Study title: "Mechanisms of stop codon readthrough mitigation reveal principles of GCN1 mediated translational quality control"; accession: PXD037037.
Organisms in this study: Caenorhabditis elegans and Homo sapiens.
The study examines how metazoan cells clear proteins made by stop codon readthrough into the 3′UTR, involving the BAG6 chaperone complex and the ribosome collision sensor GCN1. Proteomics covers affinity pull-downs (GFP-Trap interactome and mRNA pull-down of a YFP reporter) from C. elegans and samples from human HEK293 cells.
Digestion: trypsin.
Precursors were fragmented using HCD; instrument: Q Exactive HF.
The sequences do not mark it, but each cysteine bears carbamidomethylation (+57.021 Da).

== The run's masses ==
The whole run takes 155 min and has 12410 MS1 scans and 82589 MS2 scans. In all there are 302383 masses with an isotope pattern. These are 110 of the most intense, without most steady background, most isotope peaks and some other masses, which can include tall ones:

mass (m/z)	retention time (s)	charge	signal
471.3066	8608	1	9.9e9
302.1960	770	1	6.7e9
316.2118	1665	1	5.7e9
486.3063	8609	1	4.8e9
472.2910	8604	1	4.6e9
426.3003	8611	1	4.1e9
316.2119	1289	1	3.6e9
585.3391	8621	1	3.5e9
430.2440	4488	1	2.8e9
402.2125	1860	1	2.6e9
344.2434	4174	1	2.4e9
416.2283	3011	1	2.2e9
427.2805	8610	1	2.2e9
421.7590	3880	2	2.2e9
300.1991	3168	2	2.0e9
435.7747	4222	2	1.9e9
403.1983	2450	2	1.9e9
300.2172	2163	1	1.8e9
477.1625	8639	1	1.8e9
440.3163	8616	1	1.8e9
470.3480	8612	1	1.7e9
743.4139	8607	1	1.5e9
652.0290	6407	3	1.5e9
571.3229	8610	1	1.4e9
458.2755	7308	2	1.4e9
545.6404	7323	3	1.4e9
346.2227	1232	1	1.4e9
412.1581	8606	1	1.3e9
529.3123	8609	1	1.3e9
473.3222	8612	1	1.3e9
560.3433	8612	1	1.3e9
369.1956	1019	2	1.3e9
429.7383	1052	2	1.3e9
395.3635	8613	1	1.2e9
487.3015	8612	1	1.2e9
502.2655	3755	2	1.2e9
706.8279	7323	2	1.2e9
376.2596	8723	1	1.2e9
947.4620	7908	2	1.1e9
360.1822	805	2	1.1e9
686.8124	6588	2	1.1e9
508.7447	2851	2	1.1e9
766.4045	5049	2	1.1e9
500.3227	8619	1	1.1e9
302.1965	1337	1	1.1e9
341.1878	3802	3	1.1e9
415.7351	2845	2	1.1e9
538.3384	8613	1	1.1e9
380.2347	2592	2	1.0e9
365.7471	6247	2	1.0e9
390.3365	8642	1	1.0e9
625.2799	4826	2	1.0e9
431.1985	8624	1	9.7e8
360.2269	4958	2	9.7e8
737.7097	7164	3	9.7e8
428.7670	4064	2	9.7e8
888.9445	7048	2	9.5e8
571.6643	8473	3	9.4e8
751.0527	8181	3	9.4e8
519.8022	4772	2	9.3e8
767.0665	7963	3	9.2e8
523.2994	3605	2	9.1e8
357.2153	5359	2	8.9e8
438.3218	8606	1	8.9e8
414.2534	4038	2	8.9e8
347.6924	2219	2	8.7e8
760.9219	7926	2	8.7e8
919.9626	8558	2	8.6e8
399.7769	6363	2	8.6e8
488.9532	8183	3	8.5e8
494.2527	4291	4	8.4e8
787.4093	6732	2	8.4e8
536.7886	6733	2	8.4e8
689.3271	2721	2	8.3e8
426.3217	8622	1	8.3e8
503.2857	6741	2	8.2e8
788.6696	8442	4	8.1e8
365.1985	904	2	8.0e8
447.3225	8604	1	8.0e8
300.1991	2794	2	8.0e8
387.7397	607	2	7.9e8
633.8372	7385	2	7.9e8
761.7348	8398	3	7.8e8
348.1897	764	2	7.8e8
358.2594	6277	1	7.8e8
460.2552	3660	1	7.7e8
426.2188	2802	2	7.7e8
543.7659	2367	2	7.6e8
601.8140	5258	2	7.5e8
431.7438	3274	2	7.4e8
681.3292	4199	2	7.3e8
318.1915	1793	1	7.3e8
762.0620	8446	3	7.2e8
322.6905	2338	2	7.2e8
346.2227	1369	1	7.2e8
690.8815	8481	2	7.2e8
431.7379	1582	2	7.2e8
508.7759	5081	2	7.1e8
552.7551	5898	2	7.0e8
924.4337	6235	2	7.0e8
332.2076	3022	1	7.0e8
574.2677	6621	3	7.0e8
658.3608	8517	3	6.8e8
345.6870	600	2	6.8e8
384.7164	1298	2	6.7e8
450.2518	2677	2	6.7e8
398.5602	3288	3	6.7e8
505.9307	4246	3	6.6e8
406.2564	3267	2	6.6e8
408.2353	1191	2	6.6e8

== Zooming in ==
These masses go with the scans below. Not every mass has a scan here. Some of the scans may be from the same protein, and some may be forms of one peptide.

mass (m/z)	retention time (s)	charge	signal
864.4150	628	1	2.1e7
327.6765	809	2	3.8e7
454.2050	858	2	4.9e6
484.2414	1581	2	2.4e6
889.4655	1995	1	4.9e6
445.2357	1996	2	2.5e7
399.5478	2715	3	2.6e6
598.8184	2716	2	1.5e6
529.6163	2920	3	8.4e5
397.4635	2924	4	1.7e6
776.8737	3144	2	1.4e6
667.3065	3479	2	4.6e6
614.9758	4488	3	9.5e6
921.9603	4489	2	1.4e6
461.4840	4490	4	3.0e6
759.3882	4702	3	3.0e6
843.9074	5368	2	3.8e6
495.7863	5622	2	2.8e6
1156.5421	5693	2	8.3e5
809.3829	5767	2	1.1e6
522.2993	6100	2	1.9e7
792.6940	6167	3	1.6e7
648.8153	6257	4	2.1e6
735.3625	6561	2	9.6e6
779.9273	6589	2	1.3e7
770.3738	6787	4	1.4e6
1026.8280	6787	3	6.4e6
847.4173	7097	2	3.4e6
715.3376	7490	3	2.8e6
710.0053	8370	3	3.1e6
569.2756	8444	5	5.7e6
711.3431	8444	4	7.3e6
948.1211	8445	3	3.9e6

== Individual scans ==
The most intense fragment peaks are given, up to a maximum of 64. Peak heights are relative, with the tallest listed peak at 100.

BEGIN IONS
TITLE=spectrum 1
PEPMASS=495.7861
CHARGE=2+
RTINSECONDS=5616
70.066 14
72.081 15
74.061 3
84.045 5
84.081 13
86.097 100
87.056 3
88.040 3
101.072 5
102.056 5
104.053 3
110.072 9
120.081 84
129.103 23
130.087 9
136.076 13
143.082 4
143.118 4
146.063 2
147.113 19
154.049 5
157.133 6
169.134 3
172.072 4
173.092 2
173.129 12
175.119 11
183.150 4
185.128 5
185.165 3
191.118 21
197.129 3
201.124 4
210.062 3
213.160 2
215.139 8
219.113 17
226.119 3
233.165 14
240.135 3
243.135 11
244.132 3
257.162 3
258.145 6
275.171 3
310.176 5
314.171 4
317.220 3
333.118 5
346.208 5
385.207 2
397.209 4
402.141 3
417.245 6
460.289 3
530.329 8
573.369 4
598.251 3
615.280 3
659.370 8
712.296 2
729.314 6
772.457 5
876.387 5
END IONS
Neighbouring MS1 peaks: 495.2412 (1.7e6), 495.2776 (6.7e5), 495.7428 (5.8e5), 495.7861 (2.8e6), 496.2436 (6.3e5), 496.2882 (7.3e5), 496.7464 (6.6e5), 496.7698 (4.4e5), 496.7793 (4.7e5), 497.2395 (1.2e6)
Call: FAIEIAAQK
Confidence in the match: 0.99
Other possibilities: none
Protein: 5'-3' exoribonuclease 1 (xrn-1, Q9BHK7)
Assigned peaks: 147.113 [y1], 275.171 [y2], 346.208 [y3], 417.245 [y4], 530.329 [y5], 659.370 [y6], 772.457 [y7], 219.113 [b2], 129.103 [y1-H2O], 130.087 [y1-NH3], 257.162 [y2-H2O], 258.145 [y2-NH3], 191.118 [a2], 143.082 [int(AA)], 157.133 [int(AI-CO)], 185.128 [int(AI)], 215.139 [int(IE-CO)], 243.135 [int(IE)], 314.171 [int(AIE)], 385.207 [int(EIAA)], 84.045 [imm(E-H2O)], 84.081 [imm(K-NH3)], 86.097 [imm(L/I)], 101.072 [imm(Q)], 102.056 [imm(E)], 120.081 [imm(F)]

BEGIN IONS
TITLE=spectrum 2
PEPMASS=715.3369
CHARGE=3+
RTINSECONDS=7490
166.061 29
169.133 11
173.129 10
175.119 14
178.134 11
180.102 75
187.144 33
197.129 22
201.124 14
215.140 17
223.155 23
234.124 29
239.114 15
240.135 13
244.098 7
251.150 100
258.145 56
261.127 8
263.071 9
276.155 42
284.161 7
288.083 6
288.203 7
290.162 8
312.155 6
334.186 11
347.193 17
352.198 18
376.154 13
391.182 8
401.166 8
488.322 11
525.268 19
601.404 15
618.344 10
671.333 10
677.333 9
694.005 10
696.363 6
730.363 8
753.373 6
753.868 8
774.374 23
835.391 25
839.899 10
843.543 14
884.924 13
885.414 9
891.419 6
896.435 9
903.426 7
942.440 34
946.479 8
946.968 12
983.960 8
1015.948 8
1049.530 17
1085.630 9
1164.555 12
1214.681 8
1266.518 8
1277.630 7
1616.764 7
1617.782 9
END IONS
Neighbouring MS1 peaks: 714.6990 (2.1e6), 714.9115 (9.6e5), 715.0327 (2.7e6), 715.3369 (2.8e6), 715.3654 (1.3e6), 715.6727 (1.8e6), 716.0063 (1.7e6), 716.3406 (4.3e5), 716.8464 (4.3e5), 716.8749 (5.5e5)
Call: LM(+15.99)DVYERLDEMDASLAEK
Confidence in the match: 0.90
Other possibilities: none
Protein: ABC transporter domain-containing protein (abcf-2, G5EFG4)
Assigned peaks: 276.155 [y2], 347.193 [y3], 618.344 [y6], 835.391 [y14^2], 884.924 [y15^2], 942.440 [y16^2], 1015.948 [y17^2], 261.127 [b2], 376.154 [b3], 258.145 [y2-H2O], 983.960 [y17-CH4SO^2], 197.129 [b2-CH4SO], 312.155 [b3-CH4SO], 694.005 [parent-CH4SO^3]
Apparently also in the isolation window: LHTLGDDLLDYRPEIDEK/3 at m/z 714.70, with 251.150 [b2], 352.198 [b3], 391.182 [y3], 730.363 [y6], 1049.530 [y8], 1164.555 [y9], 1277.630 [y10]

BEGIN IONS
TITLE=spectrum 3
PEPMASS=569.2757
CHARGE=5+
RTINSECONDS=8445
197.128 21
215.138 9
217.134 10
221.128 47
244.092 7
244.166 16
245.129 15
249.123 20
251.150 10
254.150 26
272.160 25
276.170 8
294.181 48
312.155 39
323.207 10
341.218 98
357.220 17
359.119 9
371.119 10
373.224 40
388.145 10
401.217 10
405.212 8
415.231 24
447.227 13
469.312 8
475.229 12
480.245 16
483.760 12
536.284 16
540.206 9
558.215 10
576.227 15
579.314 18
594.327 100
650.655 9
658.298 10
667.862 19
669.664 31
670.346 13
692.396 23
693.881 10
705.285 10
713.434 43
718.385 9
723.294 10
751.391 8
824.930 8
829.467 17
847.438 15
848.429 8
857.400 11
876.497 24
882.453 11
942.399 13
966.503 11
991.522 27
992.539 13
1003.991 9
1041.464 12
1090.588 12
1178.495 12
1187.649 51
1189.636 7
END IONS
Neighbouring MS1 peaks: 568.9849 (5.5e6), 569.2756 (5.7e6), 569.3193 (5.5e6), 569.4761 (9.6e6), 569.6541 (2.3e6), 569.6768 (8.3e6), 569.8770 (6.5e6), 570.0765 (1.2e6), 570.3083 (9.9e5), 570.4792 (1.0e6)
Call: STNGDTFLGGEDFDHALVHHLVGEFK
Confidence in the match: 0.99
Other possibilities: none
Protein: Heat shock protein hsp-6 (hsp-6, P11141)
Assigned peaks: 294.181 [y2], 480.245 [y4], 579.314 [y5], 692.396 [y6], 829.467 [y7], 415.231 [y7^2], 966.503 [y8], 483.760 [y8^2], 693.881 [y12^2], 751.391 [y13^2], 824.930 [y14^2], 882.453 [y15^2], 650.655 [y17^3], 1003.991 [y18^2], 669.664 [y18^3], 576.227 [b6], 723.294 [b7], 276.170 [y2-H2O], 405.212 [y3-H2O], 558.215 [b6-H2O], 705.285 [b7-H2O], 244.092 [int(GGE)], 359.119 [int(GGED)], 388.145 [int(TNGD)]
Apparently also in the isolation window: VGITFPVDYPFKPPK/3 at m/z 568.98, with 244.166 [y2], 341.218 [y3], 469.312 [y4], 713.434 [y6], 876.497 [y7], 991.522 [y8], 1090.588 [y9], 1187.649 [y10]

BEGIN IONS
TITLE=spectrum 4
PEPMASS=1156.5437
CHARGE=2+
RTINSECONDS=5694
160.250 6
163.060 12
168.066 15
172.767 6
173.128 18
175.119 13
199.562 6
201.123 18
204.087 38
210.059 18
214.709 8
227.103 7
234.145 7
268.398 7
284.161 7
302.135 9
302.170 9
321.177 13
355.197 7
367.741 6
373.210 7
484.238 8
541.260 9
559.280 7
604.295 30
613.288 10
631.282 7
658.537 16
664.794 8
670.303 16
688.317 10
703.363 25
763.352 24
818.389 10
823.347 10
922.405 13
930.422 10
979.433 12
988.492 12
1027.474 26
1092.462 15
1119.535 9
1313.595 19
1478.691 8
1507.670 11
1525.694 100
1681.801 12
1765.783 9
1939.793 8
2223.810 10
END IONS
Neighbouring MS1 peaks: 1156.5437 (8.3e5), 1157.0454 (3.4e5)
Call: TVTAEEGVPDGHMGLDVGPESSK
Confidence in the match: 0.99
Other possibilities: none
Protein: Probable phosphoglycerate kinase (pgk-1, P91427)
Assigned peaks: 234.145 [y2], 321.177 [y3], 604.295 [y6], 703.363 [y7], 818.389 [y8], 988.492 [y10], 1119.535 [y11], 1525.694 [y15], 763.352 [y15^2], 1681.801 [y17], 201.123 [b2], 302.170 [b3], 373.210 [b4], 688.317 [b7], 1507.670 [y15-H2O], 284.161 [b3-H2O], 355.197 [b4-H2O], 484.238 [b5-H2O], 613.288 [b6-H2O], 670.303 [b7-H2O], 173.128 [a2], 227.103 [int(PE)], 302.135 [int(TAE)]

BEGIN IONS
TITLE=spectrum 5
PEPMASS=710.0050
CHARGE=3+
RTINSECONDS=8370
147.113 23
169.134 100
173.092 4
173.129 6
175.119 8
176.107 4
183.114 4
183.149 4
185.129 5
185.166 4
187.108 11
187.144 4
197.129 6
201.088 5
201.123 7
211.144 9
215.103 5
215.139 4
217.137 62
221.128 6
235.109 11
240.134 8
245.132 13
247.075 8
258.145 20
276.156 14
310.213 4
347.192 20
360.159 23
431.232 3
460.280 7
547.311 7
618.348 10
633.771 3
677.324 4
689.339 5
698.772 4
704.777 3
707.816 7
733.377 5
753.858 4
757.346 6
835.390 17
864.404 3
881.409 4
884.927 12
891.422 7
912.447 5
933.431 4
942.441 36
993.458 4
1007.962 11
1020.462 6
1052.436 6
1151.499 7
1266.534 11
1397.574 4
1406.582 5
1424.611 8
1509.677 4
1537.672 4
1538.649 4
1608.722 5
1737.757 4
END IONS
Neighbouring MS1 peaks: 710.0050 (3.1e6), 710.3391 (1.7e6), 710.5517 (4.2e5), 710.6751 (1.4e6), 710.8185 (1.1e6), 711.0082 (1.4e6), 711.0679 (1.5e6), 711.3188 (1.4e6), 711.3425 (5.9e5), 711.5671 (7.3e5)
Relative to scan 2, the neutral mass is about 16.00 Da lighter. Shared peaks include scan 2's y2, y3, y6, y14^2, y15^2 and y16^2. Moved by the same mass, divided by the ion's charge: that scan's b2 to 245.132, b3 to 360.159, y17^2 to 1007.962.
Call: LMDVYERLDEMDASLAEK
Confidence in the match: 0.99
Other possibilities: none
Protein: ABC transporter domain-containing protein (abcf-2, G5EFG4)
Assigned peaks: 147.113 [y1], 276.156 [y2], 347.192 [y3], 460.280 [y4], 547.311 [y5], 618.348 [y6], 733.377 [y7], 993.458 [y9], 689.339 [y12^2], 753.858 [y13^2], 835.390 [y14^2], 884.927 [y15^2], 942.441 [y16^2], 1007.962 [y17^2], 245.132 [b2], 360.159 [b3], 258.145 [y2-H2O], 933.431 [y16-H2O^2], 217.137 [a2], 173.092 [int(AE-CO)], 173.129 [int(SL-CO)], 183.114 [int(SL-H2O)], 185.129 [int(LA)], 187.108 [int(DV-CO)], 201.088 [int(AE)], 201.123 [int(SL)], 215.103 [int(DV)], 247.075 [int(MD)]

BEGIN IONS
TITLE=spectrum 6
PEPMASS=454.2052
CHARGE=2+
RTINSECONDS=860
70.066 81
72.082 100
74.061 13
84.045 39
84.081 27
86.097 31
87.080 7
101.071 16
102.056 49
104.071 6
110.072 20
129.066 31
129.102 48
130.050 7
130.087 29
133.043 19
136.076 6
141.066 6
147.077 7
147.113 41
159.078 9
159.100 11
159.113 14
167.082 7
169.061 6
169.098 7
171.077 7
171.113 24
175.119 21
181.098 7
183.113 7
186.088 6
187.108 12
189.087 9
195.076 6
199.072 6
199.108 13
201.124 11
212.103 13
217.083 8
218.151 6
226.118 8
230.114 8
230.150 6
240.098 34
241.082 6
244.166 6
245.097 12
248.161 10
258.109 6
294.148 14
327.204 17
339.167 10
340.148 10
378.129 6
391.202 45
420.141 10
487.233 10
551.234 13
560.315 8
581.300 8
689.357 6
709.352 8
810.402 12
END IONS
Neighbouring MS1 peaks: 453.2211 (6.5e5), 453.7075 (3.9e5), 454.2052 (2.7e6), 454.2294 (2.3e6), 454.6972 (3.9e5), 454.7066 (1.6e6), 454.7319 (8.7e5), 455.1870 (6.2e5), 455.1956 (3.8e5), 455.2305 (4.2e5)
Call: EQVCPM(+15.99)K
Confidence in the match: 0.99
Other possibilities: none
Protein: ABC transporter domain-containing protein (abcf-2, G5EFG4)
Assigned peaks: 147.113 [y1], 294.148 [y2], 391.202 [y3], 551.234 [y4], 258.109 [b2], 129.102 [y1-H2O], 130.087 [y1-NH3], 230.150 [y2-CH4SO], 327.204 [y3-CH4SO], 487.233 [y4-CH4SO], 240.098 [b2-H2O], 241.082 [b2-NH3], 339.167 [b3-H2O], 340.148 [b3-NH3], 102.056 [a1], 230.114 [a2], 245.097 [int(PM(+15.99))], 70.066 [imm(P)], 72.082 [imm(V)], 84.045 [imm(E-H2O)], 84.081 [imm(K-NH3)], 101.071 [imm(Q)], 133.043 [imm(C(cam))]

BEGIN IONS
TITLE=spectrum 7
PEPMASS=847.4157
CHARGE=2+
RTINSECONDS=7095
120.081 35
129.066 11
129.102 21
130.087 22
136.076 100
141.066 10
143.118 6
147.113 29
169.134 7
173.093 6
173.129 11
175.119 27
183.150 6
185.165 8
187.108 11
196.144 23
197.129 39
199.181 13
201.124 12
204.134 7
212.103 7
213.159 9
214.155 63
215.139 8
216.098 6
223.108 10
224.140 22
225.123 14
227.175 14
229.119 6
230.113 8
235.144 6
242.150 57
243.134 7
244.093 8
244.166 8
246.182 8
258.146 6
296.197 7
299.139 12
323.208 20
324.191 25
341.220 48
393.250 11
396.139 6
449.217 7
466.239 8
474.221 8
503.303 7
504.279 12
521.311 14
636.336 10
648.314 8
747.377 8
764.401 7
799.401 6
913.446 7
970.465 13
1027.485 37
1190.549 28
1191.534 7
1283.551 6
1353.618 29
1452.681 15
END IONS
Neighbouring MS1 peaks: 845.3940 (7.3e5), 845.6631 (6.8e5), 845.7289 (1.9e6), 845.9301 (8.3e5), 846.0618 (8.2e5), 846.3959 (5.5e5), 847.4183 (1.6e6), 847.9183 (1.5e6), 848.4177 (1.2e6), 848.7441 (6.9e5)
Call: QLVYYGGNYDQFVK
Confidence in the match: 0.99
Other possibilities: none
Protein: ABC transporter domain-containing protein (abcf-2, G5EFG4)
Assigned peaks: 147.113 [y1], 246.182 [y2], 393.250 [y3], 521.311 [y4], 636.336 [y5], 799.401 [y6], 913.446 [y7], 970.465 [y8], 1027.485 [y9], 1190.549 [y10], 1353.618 [y11], 1452.681 [y12], 242.150 [b2], 341.220 [b3], 504.279 [b4], 129.102 [y1-H2O], 130.087 [y1-NH3], 503.303 [y4-H2O], 224.140 [b2-H2O], 225.123 [b2-NH3], 323.208 [b3-H2O], 324.191 [b3-NH3], 214.155 [a2], 185.165 [int(LV-CO)], 213.159 [int(LV)], 216.098 [int(DQ-CO)], 244.093 [int(DQ)], 120.081 [imm(F)], 136.076 [imm(Y)]

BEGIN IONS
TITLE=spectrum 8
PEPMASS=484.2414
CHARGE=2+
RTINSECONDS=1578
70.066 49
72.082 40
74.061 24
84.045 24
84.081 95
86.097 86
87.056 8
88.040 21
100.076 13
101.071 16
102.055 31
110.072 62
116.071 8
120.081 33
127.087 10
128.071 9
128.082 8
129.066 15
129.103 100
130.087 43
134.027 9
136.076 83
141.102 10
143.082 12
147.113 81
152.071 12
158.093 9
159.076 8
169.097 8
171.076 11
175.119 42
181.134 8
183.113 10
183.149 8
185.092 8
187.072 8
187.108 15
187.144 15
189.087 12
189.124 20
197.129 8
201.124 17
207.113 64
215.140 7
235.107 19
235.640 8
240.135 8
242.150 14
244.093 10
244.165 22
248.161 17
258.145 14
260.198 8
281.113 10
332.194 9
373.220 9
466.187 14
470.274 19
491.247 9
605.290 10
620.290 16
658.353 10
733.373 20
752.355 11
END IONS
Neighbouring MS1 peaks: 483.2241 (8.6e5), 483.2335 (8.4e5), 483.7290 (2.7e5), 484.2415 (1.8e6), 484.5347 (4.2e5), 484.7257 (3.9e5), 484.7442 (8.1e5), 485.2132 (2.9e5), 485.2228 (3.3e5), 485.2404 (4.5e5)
Call: AYIENETK
Confidence in the match: 0.80
Other possibilities: none
Protein: MARVEL domain-containing protein (C42D8.1, Q18582), if the peptide is right
Assigned peaks: 147.113 [y1], 248.161 [y2], 491.247 [y4], 620.290 [y5], 733.373 [y6], 235.107 [b2], 129.103 [y1-H2O], 130.087 [y1-NH3], 207.113 [a2], 74.061 [imm(T)], 84.045 [imm(E-H2O)], 84.081 [imm(K-NH3)], 86.097 [imm(L/I)], 87.056 [imm(N)], 102.055 [imm(E)], 136.076 [imm(Y)]

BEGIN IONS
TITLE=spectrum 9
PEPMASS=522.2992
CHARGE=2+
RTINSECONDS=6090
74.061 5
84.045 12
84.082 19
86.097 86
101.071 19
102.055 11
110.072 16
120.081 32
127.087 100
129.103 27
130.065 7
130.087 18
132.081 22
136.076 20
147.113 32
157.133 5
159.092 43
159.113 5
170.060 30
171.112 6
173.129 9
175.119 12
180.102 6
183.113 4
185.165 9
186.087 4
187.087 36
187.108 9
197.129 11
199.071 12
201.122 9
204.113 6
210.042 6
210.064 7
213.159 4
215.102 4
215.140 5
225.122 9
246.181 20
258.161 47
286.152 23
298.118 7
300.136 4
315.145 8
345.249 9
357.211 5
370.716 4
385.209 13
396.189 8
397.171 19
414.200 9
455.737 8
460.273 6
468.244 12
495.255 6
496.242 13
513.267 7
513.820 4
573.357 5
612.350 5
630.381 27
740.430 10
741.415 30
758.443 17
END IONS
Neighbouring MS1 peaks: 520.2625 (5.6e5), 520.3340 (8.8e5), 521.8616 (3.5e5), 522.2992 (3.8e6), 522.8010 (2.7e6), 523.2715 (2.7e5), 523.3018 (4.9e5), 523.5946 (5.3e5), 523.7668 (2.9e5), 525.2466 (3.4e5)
Call: not identified

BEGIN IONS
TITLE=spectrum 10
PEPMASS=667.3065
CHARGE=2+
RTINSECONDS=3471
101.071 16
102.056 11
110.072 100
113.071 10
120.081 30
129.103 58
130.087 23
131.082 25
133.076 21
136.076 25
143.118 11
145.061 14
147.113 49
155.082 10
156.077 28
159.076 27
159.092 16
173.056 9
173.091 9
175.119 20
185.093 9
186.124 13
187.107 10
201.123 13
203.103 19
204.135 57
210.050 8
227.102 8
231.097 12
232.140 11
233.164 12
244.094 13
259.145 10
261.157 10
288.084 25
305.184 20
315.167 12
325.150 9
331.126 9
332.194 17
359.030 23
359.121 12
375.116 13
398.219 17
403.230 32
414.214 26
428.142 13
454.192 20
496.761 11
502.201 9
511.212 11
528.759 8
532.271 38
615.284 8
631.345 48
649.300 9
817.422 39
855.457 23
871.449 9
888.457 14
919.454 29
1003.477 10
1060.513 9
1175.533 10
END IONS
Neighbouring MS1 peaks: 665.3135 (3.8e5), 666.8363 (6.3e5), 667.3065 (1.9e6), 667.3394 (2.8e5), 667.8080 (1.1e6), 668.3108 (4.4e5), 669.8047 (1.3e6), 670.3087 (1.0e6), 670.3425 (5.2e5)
Call: ASN(+0.98)GDAWVEAQGK
Confidence in the match: 0.99
Other possibilities: none
Protein: Heat shock protein hsp-6 (hsp-6, P11141)
Assigned peaks: 147.113 [y1], 204.135 [y2], 332.194 [y3], 403.230 [y4], 532.271 [y5], 631.345 [y6], 817.422 [y7], 888.457 [y8], 1003.477 [y9], 1060.513 [y10], 1175.533 [y11], 159.076 [b2], 331.126 [b4], 129.103 [y1-H2O], 130.087 [y1-NH3], 186.124 [y2-H2O], 187.107 [y2-NH3], 315.167 [y3-NH3], 428.142 [b5-H2O], 131.082 [a2], 244.094 [int(GDA)], 288.084 [int(N(+0.98)GD)], 359.121 [int(N(+0.98)GDA)], 375.116 [int(SN(+0.98)GD)], 101.071 [imm(Q)], 102.056 [imm(E)], 159.092 [imm(W)]

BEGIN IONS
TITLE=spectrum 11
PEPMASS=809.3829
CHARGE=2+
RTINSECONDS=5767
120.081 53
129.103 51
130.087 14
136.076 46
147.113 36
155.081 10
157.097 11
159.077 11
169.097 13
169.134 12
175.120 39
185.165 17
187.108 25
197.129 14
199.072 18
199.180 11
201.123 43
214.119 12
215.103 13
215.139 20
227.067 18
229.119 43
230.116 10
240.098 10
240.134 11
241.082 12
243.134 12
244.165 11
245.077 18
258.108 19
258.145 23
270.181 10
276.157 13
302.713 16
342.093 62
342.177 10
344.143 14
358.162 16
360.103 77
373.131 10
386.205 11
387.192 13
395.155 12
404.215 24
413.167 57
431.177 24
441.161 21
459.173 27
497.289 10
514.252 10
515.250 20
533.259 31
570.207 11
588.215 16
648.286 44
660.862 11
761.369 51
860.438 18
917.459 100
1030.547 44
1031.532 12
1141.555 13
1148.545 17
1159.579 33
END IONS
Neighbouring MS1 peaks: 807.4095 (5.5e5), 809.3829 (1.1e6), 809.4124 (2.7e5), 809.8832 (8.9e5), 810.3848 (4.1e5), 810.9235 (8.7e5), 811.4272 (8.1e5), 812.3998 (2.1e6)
Call: EDDVELGVIDEQEK
Confidence in the match: 0.99
Other possibilities: none
Protein: Solute carrier family 12 member 1 (nkcc-1, H8ESD5)
Assigned peaks: 147.113 [y1], 276.157 [y2], 404.215 [y3], 533.259 [y4], 648.286 [y5], 761.369 [y6], 860.438 [y7], 917.459 [y8], 1030.547 [y9], 1159.579 [y10], 245.077 [b2], 360.103 [b3], 459.173 [b4], 588.215 [b5], 129.103 [y1-H2O], 130.087 [y1-NH3], 258.145 [y2-H2O], 386.205 [y3-H2O], 387.192 [y3-NH3], 515.250 [y4-H2O], 227.067 [b2-H2O], 342.093 [b3-H2O], 441.161 [b4-H2O], 570.207 [b5-H2O], 431.177 [a4], 157.097 [int(GV)], 187.108 [int(DV-CO)], 201.123 [int(VE-CO)], 215.103 [int(DV)], 215.139 [int(EL-CO)], 229.119 [int(VE)], 230.116 [int(EQ-CO)], 240.098 [int(EQ-H2O)], 243.134 [int(EL)], 258.108 [int(EQ)], 270.181 [int(LGV)], 344.143 [int(DVE)], 358.162 [int(IDE)]

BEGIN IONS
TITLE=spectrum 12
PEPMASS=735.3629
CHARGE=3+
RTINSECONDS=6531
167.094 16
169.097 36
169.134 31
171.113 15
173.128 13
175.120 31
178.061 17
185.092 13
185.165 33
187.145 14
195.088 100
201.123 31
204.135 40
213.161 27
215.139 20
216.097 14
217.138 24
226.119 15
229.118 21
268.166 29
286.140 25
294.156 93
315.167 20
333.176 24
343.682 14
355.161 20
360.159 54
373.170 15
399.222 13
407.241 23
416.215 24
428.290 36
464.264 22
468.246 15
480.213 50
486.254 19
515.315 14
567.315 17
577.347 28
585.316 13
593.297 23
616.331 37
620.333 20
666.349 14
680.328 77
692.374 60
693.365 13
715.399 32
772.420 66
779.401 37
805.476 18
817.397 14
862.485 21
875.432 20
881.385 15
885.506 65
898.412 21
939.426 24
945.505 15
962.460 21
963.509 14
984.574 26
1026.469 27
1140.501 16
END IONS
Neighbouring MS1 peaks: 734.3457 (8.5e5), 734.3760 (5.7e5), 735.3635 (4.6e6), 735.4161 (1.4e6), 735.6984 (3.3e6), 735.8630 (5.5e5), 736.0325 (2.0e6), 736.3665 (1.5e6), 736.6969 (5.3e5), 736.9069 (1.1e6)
Call: GHVIGIDLGTTNSCVSIM(+15.99)EGK
Confidence in the match: 0.99
Other possibilities: none
Protein: Heat shock protein hsp-6 (hsp-6, P11141)
Assigned peaks: 204.135 [y2], 333.176 [y3], 167.094 [y3^2], 480.213 [y4], 593.297 [y5], 680.328 [y6], 779.401 [y7], 939.426 [y8], 1026.469 [y9], 1140.501 [y10], 195.088 [b2], 294.156 [b3], 407.241 [b4], 464.264 [b5], 577.347 [b6], 692.374 [b7], 862.485 [b9], 315.167 [y3-H2O], 416.215 [y4-CH4SO], 616.331 [y6-CH4SO], 715.399 [y7-CH4SO], 875.432 [y8-CH4SO], 962.460 [y9-CH4SO], 945.505 [b10-H2O], 171.113 [int(IG)], 173.128 [int(SI-CO)], 185.165 [int(VI-CO)], 201.123 [int(SI)], 213.161 [int(VI)], 216.097 [int(TN)], 229.118 [int(ID)], 286.140 [int(GID)], 399.222 [int(IGID)]

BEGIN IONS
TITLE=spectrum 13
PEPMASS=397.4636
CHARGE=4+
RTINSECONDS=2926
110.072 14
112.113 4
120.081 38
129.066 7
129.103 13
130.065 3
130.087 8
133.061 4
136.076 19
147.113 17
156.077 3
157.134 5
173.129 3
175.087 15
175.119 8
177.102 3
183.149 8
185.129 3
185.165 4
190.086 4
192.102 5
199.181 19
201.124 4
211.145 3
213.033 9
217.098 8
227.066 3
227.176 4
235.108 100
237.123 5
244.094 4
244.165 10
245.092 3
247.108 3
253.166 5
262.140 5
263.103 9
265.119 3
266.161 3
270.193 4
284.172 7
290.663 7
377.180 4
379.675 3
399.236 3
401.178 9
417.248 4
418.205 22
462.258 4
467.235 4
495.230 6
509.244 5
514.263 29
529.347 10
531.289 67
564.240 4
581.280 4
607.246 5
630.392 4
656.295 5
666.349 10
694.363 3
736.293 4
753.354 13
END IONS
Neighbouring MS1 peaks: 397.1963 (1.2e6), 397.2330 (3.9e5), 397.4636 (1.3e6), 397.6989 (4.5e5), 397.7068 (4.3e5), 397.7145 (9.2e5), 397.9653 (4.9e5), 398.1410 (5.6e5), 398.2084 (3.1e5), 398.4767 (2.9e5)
Call: IILSGHNVPGEGEHK
Confidence in the match: 0.90
Other possibilities: none
Protein: 5'-3' exoribonuclease 1 (xrn-1, Q9BHK7)
Assigned peaks: 147.113 [y1], 284.172 [y2], 656.295 [y6], 753.354 [y7], 377.180 [y7^2], 227.176 [b2], 129.103 [y1-H2O], 130.087 [y1-NH3], 266.161 [y2-H2O], 418.205 [y8-NH3^2], 199.181 [a2], 110.072 [imm(H)]

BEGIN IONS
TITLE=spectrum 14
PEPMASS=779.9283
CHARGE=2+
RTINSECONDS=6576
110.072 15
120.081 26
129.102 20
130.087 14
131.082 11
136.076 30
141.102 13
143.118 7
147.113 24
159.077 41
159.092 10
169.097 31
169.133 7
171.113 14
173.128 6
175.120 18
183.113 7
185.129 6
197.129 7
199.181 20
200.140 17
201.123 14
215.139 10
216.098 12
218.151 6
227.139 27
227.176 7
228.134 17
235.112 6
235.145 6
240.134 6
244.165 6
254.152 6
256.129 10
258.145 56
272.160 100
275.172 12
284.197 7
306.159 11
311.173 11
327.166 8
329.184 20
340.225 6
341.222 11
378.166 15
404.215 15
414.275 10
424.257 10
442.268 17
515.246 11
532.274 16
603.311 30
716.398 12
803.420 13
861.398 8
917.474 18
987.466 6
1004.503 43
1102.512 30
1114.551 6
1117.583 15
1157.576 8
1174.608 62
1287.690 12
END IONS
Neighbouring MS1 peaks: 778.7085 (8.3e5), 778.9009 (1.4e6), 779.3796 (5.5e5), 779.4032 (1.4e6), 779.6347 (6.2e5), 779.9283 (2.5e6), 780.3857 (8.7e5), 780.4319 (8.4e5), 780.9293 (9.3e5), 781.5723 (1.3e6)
Call: SALIGLSNSLAQEGAK
Confidence in the match: 0.99
Other possibilities: none
Protein: SCP2 domain-containing protein (dhs-28, Q21481)
Assigned peaks: 147.113 [y1], 218.151 [y2], 275.172 [y3], 404.215 [y4], 532.274 [y5], 603.311 [y6], 716.398 [y7], 803.420 [y8], 917.474 [y9], 1004.503 [y10], 1117.583 [y11], 1174.608 [y12], 1287.690 [y13], 159.077 [b2], 272.160 [b3], 442.268 [b5], 129.102 [y1-H2O], 130.087 [y1-NH3], 200.140 [y2-H2O], 201.123 [y2-NH3], 258.145 [y3-NH3], 515.246 [y5-NH3], 1157.576 [y12-NH3], 254.152 [b3-H2O], 424.257 [b5-H2O], 131.082 [a2], 244.165 [a3], 414.275 [a5], 143.118 [int(IG-CO)], 171.113 [int(IG)], 185.129 [int(AL)], 199.181 [int(LI-CO)], 227.176 [int(LI)], 284.197 [int(LIG)]

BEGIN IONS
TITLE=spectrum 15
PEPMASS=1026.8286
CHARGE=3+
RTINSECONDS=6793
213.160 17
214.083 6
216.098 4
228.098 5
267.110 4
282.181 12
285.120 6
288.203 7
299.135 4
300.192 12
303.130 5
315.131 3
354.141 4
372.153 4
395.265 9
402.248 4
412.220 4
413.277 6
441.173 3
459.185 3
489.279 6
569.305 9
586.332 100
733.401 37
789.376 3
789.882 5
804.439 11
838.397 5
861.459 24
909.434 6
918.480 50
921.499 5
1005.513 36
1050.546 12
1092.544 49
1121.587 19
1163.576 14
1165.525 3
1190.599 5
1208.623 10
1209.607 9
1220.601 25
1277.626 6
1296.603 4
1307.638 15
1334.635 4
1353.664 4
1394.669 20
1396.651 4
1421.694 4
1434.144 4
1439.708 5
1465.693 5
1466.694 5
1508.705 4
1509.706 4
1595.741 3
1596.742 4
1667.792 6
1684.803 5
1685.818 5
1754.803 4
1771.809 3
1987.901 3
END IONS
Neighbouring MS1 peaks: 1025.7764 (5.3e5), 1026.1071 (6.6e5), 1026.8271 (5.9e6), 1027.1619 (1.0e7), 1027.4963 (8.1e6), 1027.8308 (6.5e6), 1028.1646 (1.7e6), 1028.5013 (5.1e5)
Call: LVSILEEHEASSGSSSASSGASSGGAFPSNIR
Confidence in the match: 0.99
Other possibilities: none
Protein: SCP2 domain-containing protein (dhs-28, Q21481)
Assigned peaks: 288.203 [y2], 402.248 [y3], 489.279 [y4], 586.332 [y5], 733.401 [y6], 804.439 [y7], 861.459 [y8], 918.480 [y9], 1005.513 [y10], 1092.544 [y11], 1163.576 [y12], 1220.601 [y13], 1307.638 [y14], 1394.669 [y15], 1465.693 [y16], 213.160 [b2], 300.192 [b3], 413.277 [b4], 921.499 [b8], 1050.546 [b9], 1121.587 [b10], 1208.623 [b11], 1439.708 [b14], 1684.803 [b17], 569.305 [y5-NH3], 282.181 [b3-H2O], 395.265 [b4-H2O], 1190.599 [b11-H2O], 1277.626 [b12-H2O], 1421.694 [b14-H2O], 1595.741 [b16-H2O], 216.098 [int(SGA)], 267.110 [int(EH)], 299.135 [int(PSN)], 303.130 [int(ASSG)], 412.220 [int(PSNI)], 1466.694 [y16 13C], 1596.742 [b16-H2O 13C], 1685.818 [b17 13C]

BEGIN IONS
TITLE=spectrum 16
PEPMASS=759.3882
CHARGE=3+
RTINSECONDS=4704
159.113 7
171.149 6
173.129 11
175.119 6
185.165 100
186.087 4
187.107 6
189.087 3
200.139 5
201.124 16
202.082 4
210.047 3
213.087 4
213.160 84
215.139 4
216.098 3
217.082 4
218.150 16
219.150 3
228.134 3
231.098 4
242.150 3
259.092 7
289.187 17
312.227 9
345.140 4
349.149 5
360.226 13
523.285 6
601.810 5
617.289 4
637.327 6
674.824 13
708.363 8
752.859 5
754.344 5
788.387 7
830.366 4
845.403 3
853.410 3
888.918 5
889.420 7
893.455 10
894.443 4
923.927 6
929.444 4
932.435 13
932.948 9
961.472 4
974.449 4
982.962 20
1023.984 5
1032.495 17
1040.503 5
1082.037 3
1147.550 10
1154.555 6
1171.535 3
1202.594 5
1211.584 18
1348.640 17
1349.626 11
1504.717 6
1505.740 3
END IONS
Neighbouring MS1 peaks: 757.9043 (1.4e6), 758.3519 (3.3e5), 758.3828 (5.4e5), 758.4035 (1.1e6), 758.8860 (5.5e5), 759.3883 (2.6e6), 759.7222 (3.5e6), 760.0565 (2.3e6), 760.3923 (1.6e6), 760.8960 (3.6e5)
Call: IVVTSSNAGVHGNFGQANYAAAK
Confidence in the match: 0.99
Other possibilities: none
Protein: SCP2 domain-containing protein (dhs-28, Q21481)
Assigned peaks: 218.150 [y2], 289.187 [y3], 360.226 [y4], 523.285 [y5], 637.327 [y6], 708.363 [y7], 893.455 [y9], 1040.503 [y10], 1154.555 [y11], 1211.584 [y12], 1348.640 [y13], 674.824 [y13^2], 1504.717 [y15], 752.859 [y15^2], 788.387 [y16^2], 845.403 [y17^2], 888.918 [y18^2], 932.435 [y19^2], 982.962 [y20^2], 1032.495 [y21^2], 1082.037 [y22^2], 213.160 [b2], 312.227 [b3], 200.139 [y2-H2O], 201.124 [y2-NH3], 923.927 [y19-NH3^2], 974.449 [y20-NH3^2], 1023.984 [y21-NH3^2], 185.165 [a2], 186.087 [int(NA)], 189.087 [int(TS)], 202.082 [int(SN)], 228.134 [int(AGV)], 349.149 [int(ANY)], 889.420 [y18^2 13C]

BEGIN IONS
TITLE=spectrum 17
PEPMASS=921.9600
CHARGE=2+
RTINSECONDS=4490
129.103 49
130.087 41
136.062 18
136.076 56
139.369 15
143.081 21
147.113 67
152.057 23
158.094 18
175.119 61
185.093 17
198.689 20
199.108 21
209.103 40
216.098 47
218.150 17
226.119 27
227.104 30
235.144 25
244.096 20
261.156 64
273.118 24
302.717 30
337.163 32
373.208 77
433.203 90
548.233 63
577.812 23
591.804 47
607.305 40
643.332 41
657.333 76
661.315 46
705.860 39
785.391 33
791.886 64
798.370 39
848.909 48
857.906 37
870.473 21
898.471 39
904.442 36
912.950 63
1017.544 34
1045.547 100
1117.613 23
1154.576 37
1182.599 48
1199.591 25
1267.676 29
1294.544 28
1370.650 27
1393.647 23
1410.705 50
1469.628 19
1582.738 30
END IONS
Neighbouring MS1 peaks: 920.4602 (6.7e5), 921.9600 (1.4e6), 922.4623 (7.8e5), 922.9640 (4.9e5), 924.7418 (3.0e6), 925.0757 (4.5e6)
Call: RTVAGGDQIFHLDGDNK
Confidence in the match: 0.99
Other possibilities: none
Protein: Periplasmic protein (CELE_E04F6.9, Q19064)
Assigned peaks: 147.113 [y1], 261.156 [y2], 433.203 [y4], 548.233 [y5], 661.315 [y6], 798.370 [y7], 657.333 [b7], 785.391 [b8], 898.471 [b9], 1045.547 [b10], 1182.599 [b11], 591.804 [b11^2], 1410.705 [b13], 705.860 [b13^2], 791.886 [b15^2], 848.909 [b16^2], 129.103 [y1-H2O], 130.087 [y1-NH3], 1017.544 [a10], 912.950 [parent-H2O^2]

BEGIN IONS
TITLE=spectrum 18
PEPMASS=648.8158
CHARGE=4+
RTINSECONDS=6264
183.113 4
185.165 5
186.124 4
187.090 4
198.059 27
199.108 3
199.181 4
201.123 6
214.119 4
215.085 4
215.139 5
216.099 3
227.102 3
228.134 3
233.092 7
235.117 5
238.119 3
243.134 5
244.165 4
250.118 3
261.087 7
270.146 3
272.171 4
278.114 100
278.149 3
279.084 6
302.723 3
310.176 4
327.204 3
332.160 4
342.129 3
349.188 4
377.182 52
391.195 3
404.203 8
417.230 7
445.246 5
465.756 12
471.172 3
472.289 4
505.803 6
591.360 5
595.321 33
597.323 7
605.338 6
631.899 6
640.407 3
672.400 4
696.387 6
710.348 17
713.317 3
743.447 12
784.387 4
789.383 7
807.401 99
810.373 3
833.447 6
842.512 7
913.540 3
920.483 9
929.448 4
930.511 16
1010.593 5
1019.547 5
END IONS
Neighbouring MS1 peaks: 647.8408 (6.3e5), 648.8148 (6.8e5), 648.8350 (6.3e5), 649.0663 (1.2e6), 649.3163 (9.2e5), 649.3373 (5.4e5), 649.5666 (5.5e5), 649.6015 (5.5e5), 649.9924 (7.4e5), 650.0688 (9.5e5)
Call: MM(+15.99)AGSLKPEDENTELPHVSISYK
Confidence in the match: 0.55
Other possibilities: M(+15.99)MAGSLKPEDENTELPHVSISYK - 0.35
The doubt is over which residue is modified.
Protein: ABC transporter, class E (abce-1, Q9U2K8)
Assigned peaks under the best match: 310.176 [y2], 199.108 [y3^2], 597.323 [y5], 696.387 [y6], 833.447 [y7], 417.230 [y7^2], 930.511 [y8], 465.756 [y8^2], 929.448 [y16^2], 279.084 [b2], 807.401 [y14-H2O^2], 215.085 [b2-CH4SO], 216.099 [int(AGS)], 342.129 [int(PED)], 471.172 [int(PEDE)]

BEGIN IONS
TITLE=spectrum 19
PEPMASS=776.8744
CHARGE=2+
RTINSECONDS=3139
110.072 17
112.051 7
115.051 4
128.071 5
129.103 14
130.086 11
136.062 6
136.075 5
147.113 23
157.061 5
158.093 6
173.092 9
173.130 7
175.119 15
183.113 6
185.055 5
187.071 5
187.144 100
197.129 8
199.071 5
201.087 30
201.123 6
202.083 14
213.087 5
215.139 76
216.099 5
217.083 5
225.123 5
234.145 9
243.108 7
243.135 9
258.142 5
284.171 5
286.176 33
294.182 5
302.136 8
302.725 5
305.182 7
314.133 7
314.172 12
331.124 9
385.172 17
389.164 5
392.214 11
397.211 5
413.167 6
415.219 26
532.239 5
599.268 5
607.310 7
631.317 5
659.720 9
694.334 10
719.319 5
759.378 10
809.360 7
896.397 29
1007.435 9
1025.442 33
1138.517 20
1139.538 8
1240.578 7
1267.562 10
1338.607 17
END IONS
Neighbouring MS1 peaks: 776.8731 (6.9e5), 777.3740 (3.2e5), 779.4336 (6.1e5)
Call: TLAEIESDSSQSASK
Confidence in the match: 0.99
Other possibilities: none
Protein: 5'-3' exoribonuclease 1 (xrn-1, Q9BHK7)
Assigned peaks: 147.113 [y1], 234.145 [y2], 305.182 [y3], 392.214 [y4], 607.310 [y6], 694.334 [y7], 809.360 [y8], 896.397 [y9], 1025.442 [y10], 1138.517 [y11], 1267.562 [y12], 1338.607 [y13], 215.139 [b2], 286.176 [b3], 415.219 [b4], 129.103 [y1-H2O], 130.086 [y1-NH3], 1007.435 [y10-H2O], 197.129 [b2-H2O], 397.211 [b4-H2O], 187.144 [a2], 173.092 [int(AE-CO)], 199.071 [int(ES-H2O)], 201.087 [int(AE)], 216.099 [int(SQ)], 217.083 [int(ES)], 225.123 [int(EI-H2O)], 243.135 [int(EI)], 314.172 [int(LAE)]

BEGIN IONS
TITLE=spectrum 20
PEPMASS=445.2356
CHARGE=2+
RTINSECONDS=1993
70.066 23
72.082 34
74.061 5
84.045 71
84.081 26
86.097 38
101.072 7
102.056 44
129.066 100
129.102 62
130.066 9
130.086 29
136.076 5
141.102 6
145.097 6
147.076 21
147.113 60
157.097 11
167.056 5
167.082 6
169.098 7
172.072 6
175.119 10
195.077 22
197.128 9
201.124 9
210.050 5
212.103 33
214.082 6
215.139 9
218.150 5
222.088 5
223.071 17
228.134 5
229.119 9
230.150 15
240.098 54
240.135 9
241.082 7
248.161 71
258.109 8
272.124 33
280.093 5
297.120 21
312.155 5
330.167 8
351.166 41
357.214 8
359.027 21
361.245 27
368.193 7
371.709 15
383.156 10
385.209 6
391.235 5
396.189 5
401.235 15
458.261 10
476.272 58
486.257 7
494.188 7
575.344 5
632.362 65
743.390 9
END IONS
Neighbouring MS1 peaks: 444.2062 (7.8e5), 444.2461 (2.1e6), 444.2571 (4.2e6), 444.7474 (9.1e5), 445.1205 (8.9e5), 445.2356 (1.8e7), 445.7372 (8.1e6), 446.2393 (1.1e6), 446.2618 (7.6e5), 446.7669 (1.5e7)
Call: EQGVDLTK
Confidence in the match: 0.99
Other possibilities: none
Protein: Heat shock protein hsp-6 (hsp-6, P11141)
Assigned peaks: 147.113 [y1], 248.161 [y2], 361.245 [y3], 476.272 [y4], 575.344 [y5], 632.362 [y6], 258.109 [b2], 129.102 [y1-H2O], 130.086 [y1-NH3], 230.150 [y2-H2O], 458.261 [y4-H2O], 743.390 [y7-NH3], 371.709 [y7-H2O^2], 240.098 [b2-H2O], 241.082 [b2-NH3], 297.120 [b3-H2O], 396.189 [b4-H2O], 102.056 [a1], 157.097 [int(GV)], 197.128 [int(LT-H2O)], 201.124 [int(DL-CO)], 215.139 [int(LT)], 229.119 [int(DL)], 272.124 [int(GVD)], 312.155 [int(DLT-H2O)], 330.167 [int(DLT)], 385.209 [int(GVDL)], 72.082 [imm(V)], 74.061 [imm(T)], 84.045 [imm(E-H2O)], 84.081 [imm(K-NH3)], 86.097 [imm(L/I)], 101.072 [imm(Q)]

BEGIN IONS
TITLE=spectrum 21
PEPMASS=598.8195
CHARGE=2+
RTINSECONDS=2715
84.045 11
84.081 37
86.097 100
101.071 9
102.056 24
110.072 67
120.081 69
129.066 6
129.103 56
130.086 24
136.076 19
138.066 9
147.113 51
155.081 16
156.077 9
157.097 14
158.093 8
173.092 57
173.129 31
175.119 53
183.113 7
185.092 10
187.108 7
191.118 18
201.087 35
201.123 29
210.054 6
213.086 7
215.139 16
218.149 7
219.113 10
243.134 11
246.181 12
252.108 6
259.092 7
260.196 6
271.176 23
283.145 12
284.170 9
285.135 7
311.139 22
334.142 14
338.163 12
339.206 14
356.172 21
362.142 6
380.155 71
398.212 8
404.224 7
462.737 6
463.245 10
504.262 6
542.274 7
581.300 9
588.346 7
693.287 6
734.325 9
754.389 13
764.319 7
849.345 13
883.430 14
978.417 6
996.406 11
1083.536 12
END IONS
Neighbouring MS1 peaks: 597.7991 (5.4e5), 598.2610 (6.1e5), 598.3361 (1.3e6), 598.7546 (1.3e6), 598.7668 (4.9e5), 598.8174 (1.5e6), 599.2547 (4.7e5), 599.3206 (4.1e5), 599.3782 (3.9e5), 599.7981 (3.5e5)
Call: ISLEEQVNHK
Confidence in the match: 0.99
Other possibilities: none
Protein: Lipid droplet-associated hydrolase (CELE_F26A3.1, Q93595)
Assigned peaks: 147.113 [y1], 284.170 [y2], 398.212 [y3], 754.389 [y6], 883.430 [y7], 1083.536 [y9], 542.274 [y9^2], 201.123 [b2], 129.103 [y1-H2O], 130.086 [y1-NH3], 183.113 [b2-H2O], 173.129 [a2], 84.045 [imm(E-H2O)], 84.081 [imm(K-NH3)], 86.097 [imm(L/I)], 101.071 [imm(Q)], 102.056 [imm(E)], 110.072 [imm(H)]

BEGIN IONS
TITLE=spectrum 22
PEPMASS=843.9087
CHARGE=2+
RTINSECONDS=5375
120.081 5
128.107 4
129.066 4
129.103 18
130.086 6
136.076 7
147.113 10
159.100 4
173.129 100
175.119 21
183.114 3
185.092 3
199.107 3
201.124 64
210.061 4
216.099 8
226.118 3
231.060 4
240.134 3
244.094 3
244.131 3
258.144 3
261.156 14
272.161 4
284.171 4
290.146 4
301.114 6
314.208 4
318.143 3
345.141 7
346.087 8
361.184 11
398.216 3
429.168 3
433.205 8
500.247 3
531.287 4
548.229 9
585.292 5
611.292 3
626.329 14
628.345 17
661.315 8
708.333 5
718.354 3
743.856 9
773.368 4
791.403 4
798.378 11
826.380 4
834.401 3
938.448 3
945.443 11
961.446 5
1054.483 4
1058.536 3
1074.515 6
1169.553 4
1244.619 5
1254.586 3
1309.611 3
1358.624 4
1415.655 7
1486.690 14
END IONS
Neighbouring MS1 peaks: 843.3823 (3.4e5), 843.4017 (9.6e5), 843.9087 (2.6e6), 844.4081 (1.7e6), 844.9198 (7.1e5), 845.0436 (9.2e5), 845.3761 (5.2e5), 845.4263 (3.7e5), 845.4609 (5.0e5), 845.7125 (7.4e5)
Compared with scan 17, the neutral mass is about 156.10 Da lighter. Shared peaks include that scan's y1, y2, y4, y5, y6 and y7.
Call: TVAGGDQIFHLDGDNK
Confidence in the match: 0.99
Other possibilities: none
Protein: Periplasmic protein (CELE_E04F6.9, Q19064)
Assigned peaks: 147.113 [y1], 261.156 [y2], 433.205 [y4], 548.229 [y5], 661.315 [y6], 798.378 [y7], 945.443 [y8], 1058.536 [y9], 1358.624 [y12], 1415.655 [y13], 708.333 [y13^2], 1486.690 [y14], 743.856 [y14^2], 201.124 [b2], 272.161 [b3], 129.103 [y1-H2O], 130.086 [y1-NH3], 244.131 [y2-NH3], 1169.553 [y10-NH3], 183.114 [b2-H2O], 173.129 [a2], 129.066 [int(AG)], 216.099 [int(DQ-CO)], 244.094 [int(DQ)], 301.114 [int(GDQ)], 120.081 [imm(F)]

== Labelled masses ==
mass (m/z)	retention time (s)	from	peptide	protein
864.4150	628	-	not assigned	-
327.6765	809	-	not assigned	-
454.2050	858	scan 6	EQVCPM(+15.99)K	abcf-2
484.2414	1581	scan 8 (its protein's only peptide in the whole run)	AYIENETK (uncertain)	C42D8.1, if the peptide is right (rests on one peptide)
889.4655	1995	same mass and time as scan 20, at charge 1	EQGVDLTK	hsp-6
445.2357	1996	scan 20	EQGVDLTK	hsp-6
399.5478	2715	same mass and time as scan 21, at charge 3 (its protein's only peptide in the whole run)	ISLEEQVNHK	Lipid droplet-associated hydrolase (Q93595) (rests on one peptide)
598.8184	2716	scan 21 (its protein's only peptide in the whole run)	ISLEEQVNHK	Lipid droplet-associated hydrolase (Q93595) (rests on one peptide)
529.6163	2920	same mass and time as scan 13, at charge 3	IILSGHNVPGEGEHK	xrn-1
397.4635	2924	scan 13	IILSGHNVPGEGEHK	xrn-1
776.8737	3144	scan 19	TLAEIESDSSQSASK	xrn-1
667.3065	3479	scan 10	ASN(+0.98)GDAWVEAQGK	hsp-6
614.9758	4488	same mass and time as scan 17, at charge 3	RTVAGGDQIFHLDGDNK	Periplasmic protein (Q19064)
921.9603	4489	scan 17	RTVAGGDQIFHLDGDNK	Periplasmic protein (Q19064)
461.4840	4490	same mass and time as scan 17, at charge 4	RTVAGGDQIFHLDGDNK	Periplasmic protein (Q19064)
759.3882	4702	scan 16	IVVTSSNAGVHGNFGQANYAAAK	dhs-28
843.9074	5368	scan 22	TVAGGDQIFHLDGDNK	Periplasmic protein (Q19064)
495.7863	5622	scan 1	FAIEIAAQK	xrn-1
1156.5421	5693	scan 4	TVTAEEGVPDGHMGLDVGPESSK	pgk-1
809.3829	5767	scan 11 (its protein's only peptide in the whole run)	EDDVELGVIDEQEK	nkcc-1 (rests on one peptide)
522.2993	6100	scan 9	not assigned	-
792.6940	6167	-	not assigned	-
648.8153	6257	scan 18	MM(+15.99)AGSLKPEDENTELPHVSISYK (site uncertain)	abce-1
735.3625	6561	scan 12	GHVIGIDLGTTNSCVSIM(+15.99)EGK	hsp-6
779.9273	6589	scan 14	SALIGLSNSLAQEGAK	dhs-28
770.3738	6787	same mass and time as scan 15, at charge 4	LVSILEEHEASSGSSSASSGASSGGAFPSNIR	dhs-28
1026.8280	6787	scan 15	LVSILEEHEASSGSSSASSGASSGGAFPSNIR	dhs-28
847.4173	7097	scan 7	QLVYYGGNYDQFVK	abcf-2
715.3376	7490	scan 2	LM(+15.99)DVYERLDEMDASLAEK	abcf-2
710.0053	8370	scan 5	LMDVYERLDEMDASLAEK	abcf-2
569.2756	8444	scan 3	STNGDTFLGGEDFDHALVHHLVGEFK	hsp-6
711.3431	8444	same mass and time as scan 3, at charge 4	STNGDTFLGGEDFDHALVHHLVGEFK	hsp-6
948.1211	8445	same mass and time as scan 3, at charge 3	STNGDTFLGGEDFDHALVHHLVGEFK	hsp-6

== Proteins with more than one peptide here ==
- Scans 1, 13 and 19: 3 peptides of 5'-3' exoribonuclease 1 (xrn-1, Q9BHK7). These scans cover residues 166-180, 826-834 and 1367-1381 of its 1591 residues.
- Scans 2, 5, 6 and 7: 3 peptides of ABC transporter domain-containing protein (abcf-2, G5EFG4). These scans cover residues 187-204, 300-313 and 507-513 of its 622 residues.
- Scans 3, 10, 12 and 20: 4 peptides of Heat shock protein hsp-6 (hsp-6, P11141). These scans cover residues 31-51, 125-137, 245-270 and 272-279 of its 657 residues.
- Scans 14, 15 and 16: 3 peptides of SCP2 domain-containing protein (dhs-28, Q21481). These scans cover residues 144-182 and 289-320 of its 436 residues.
- Scans 17 and 22: 2 peptides of Periplasmic protein (CELE_E04F6.9, Q19064). These scans cover residues 46-62 of its 128 residues.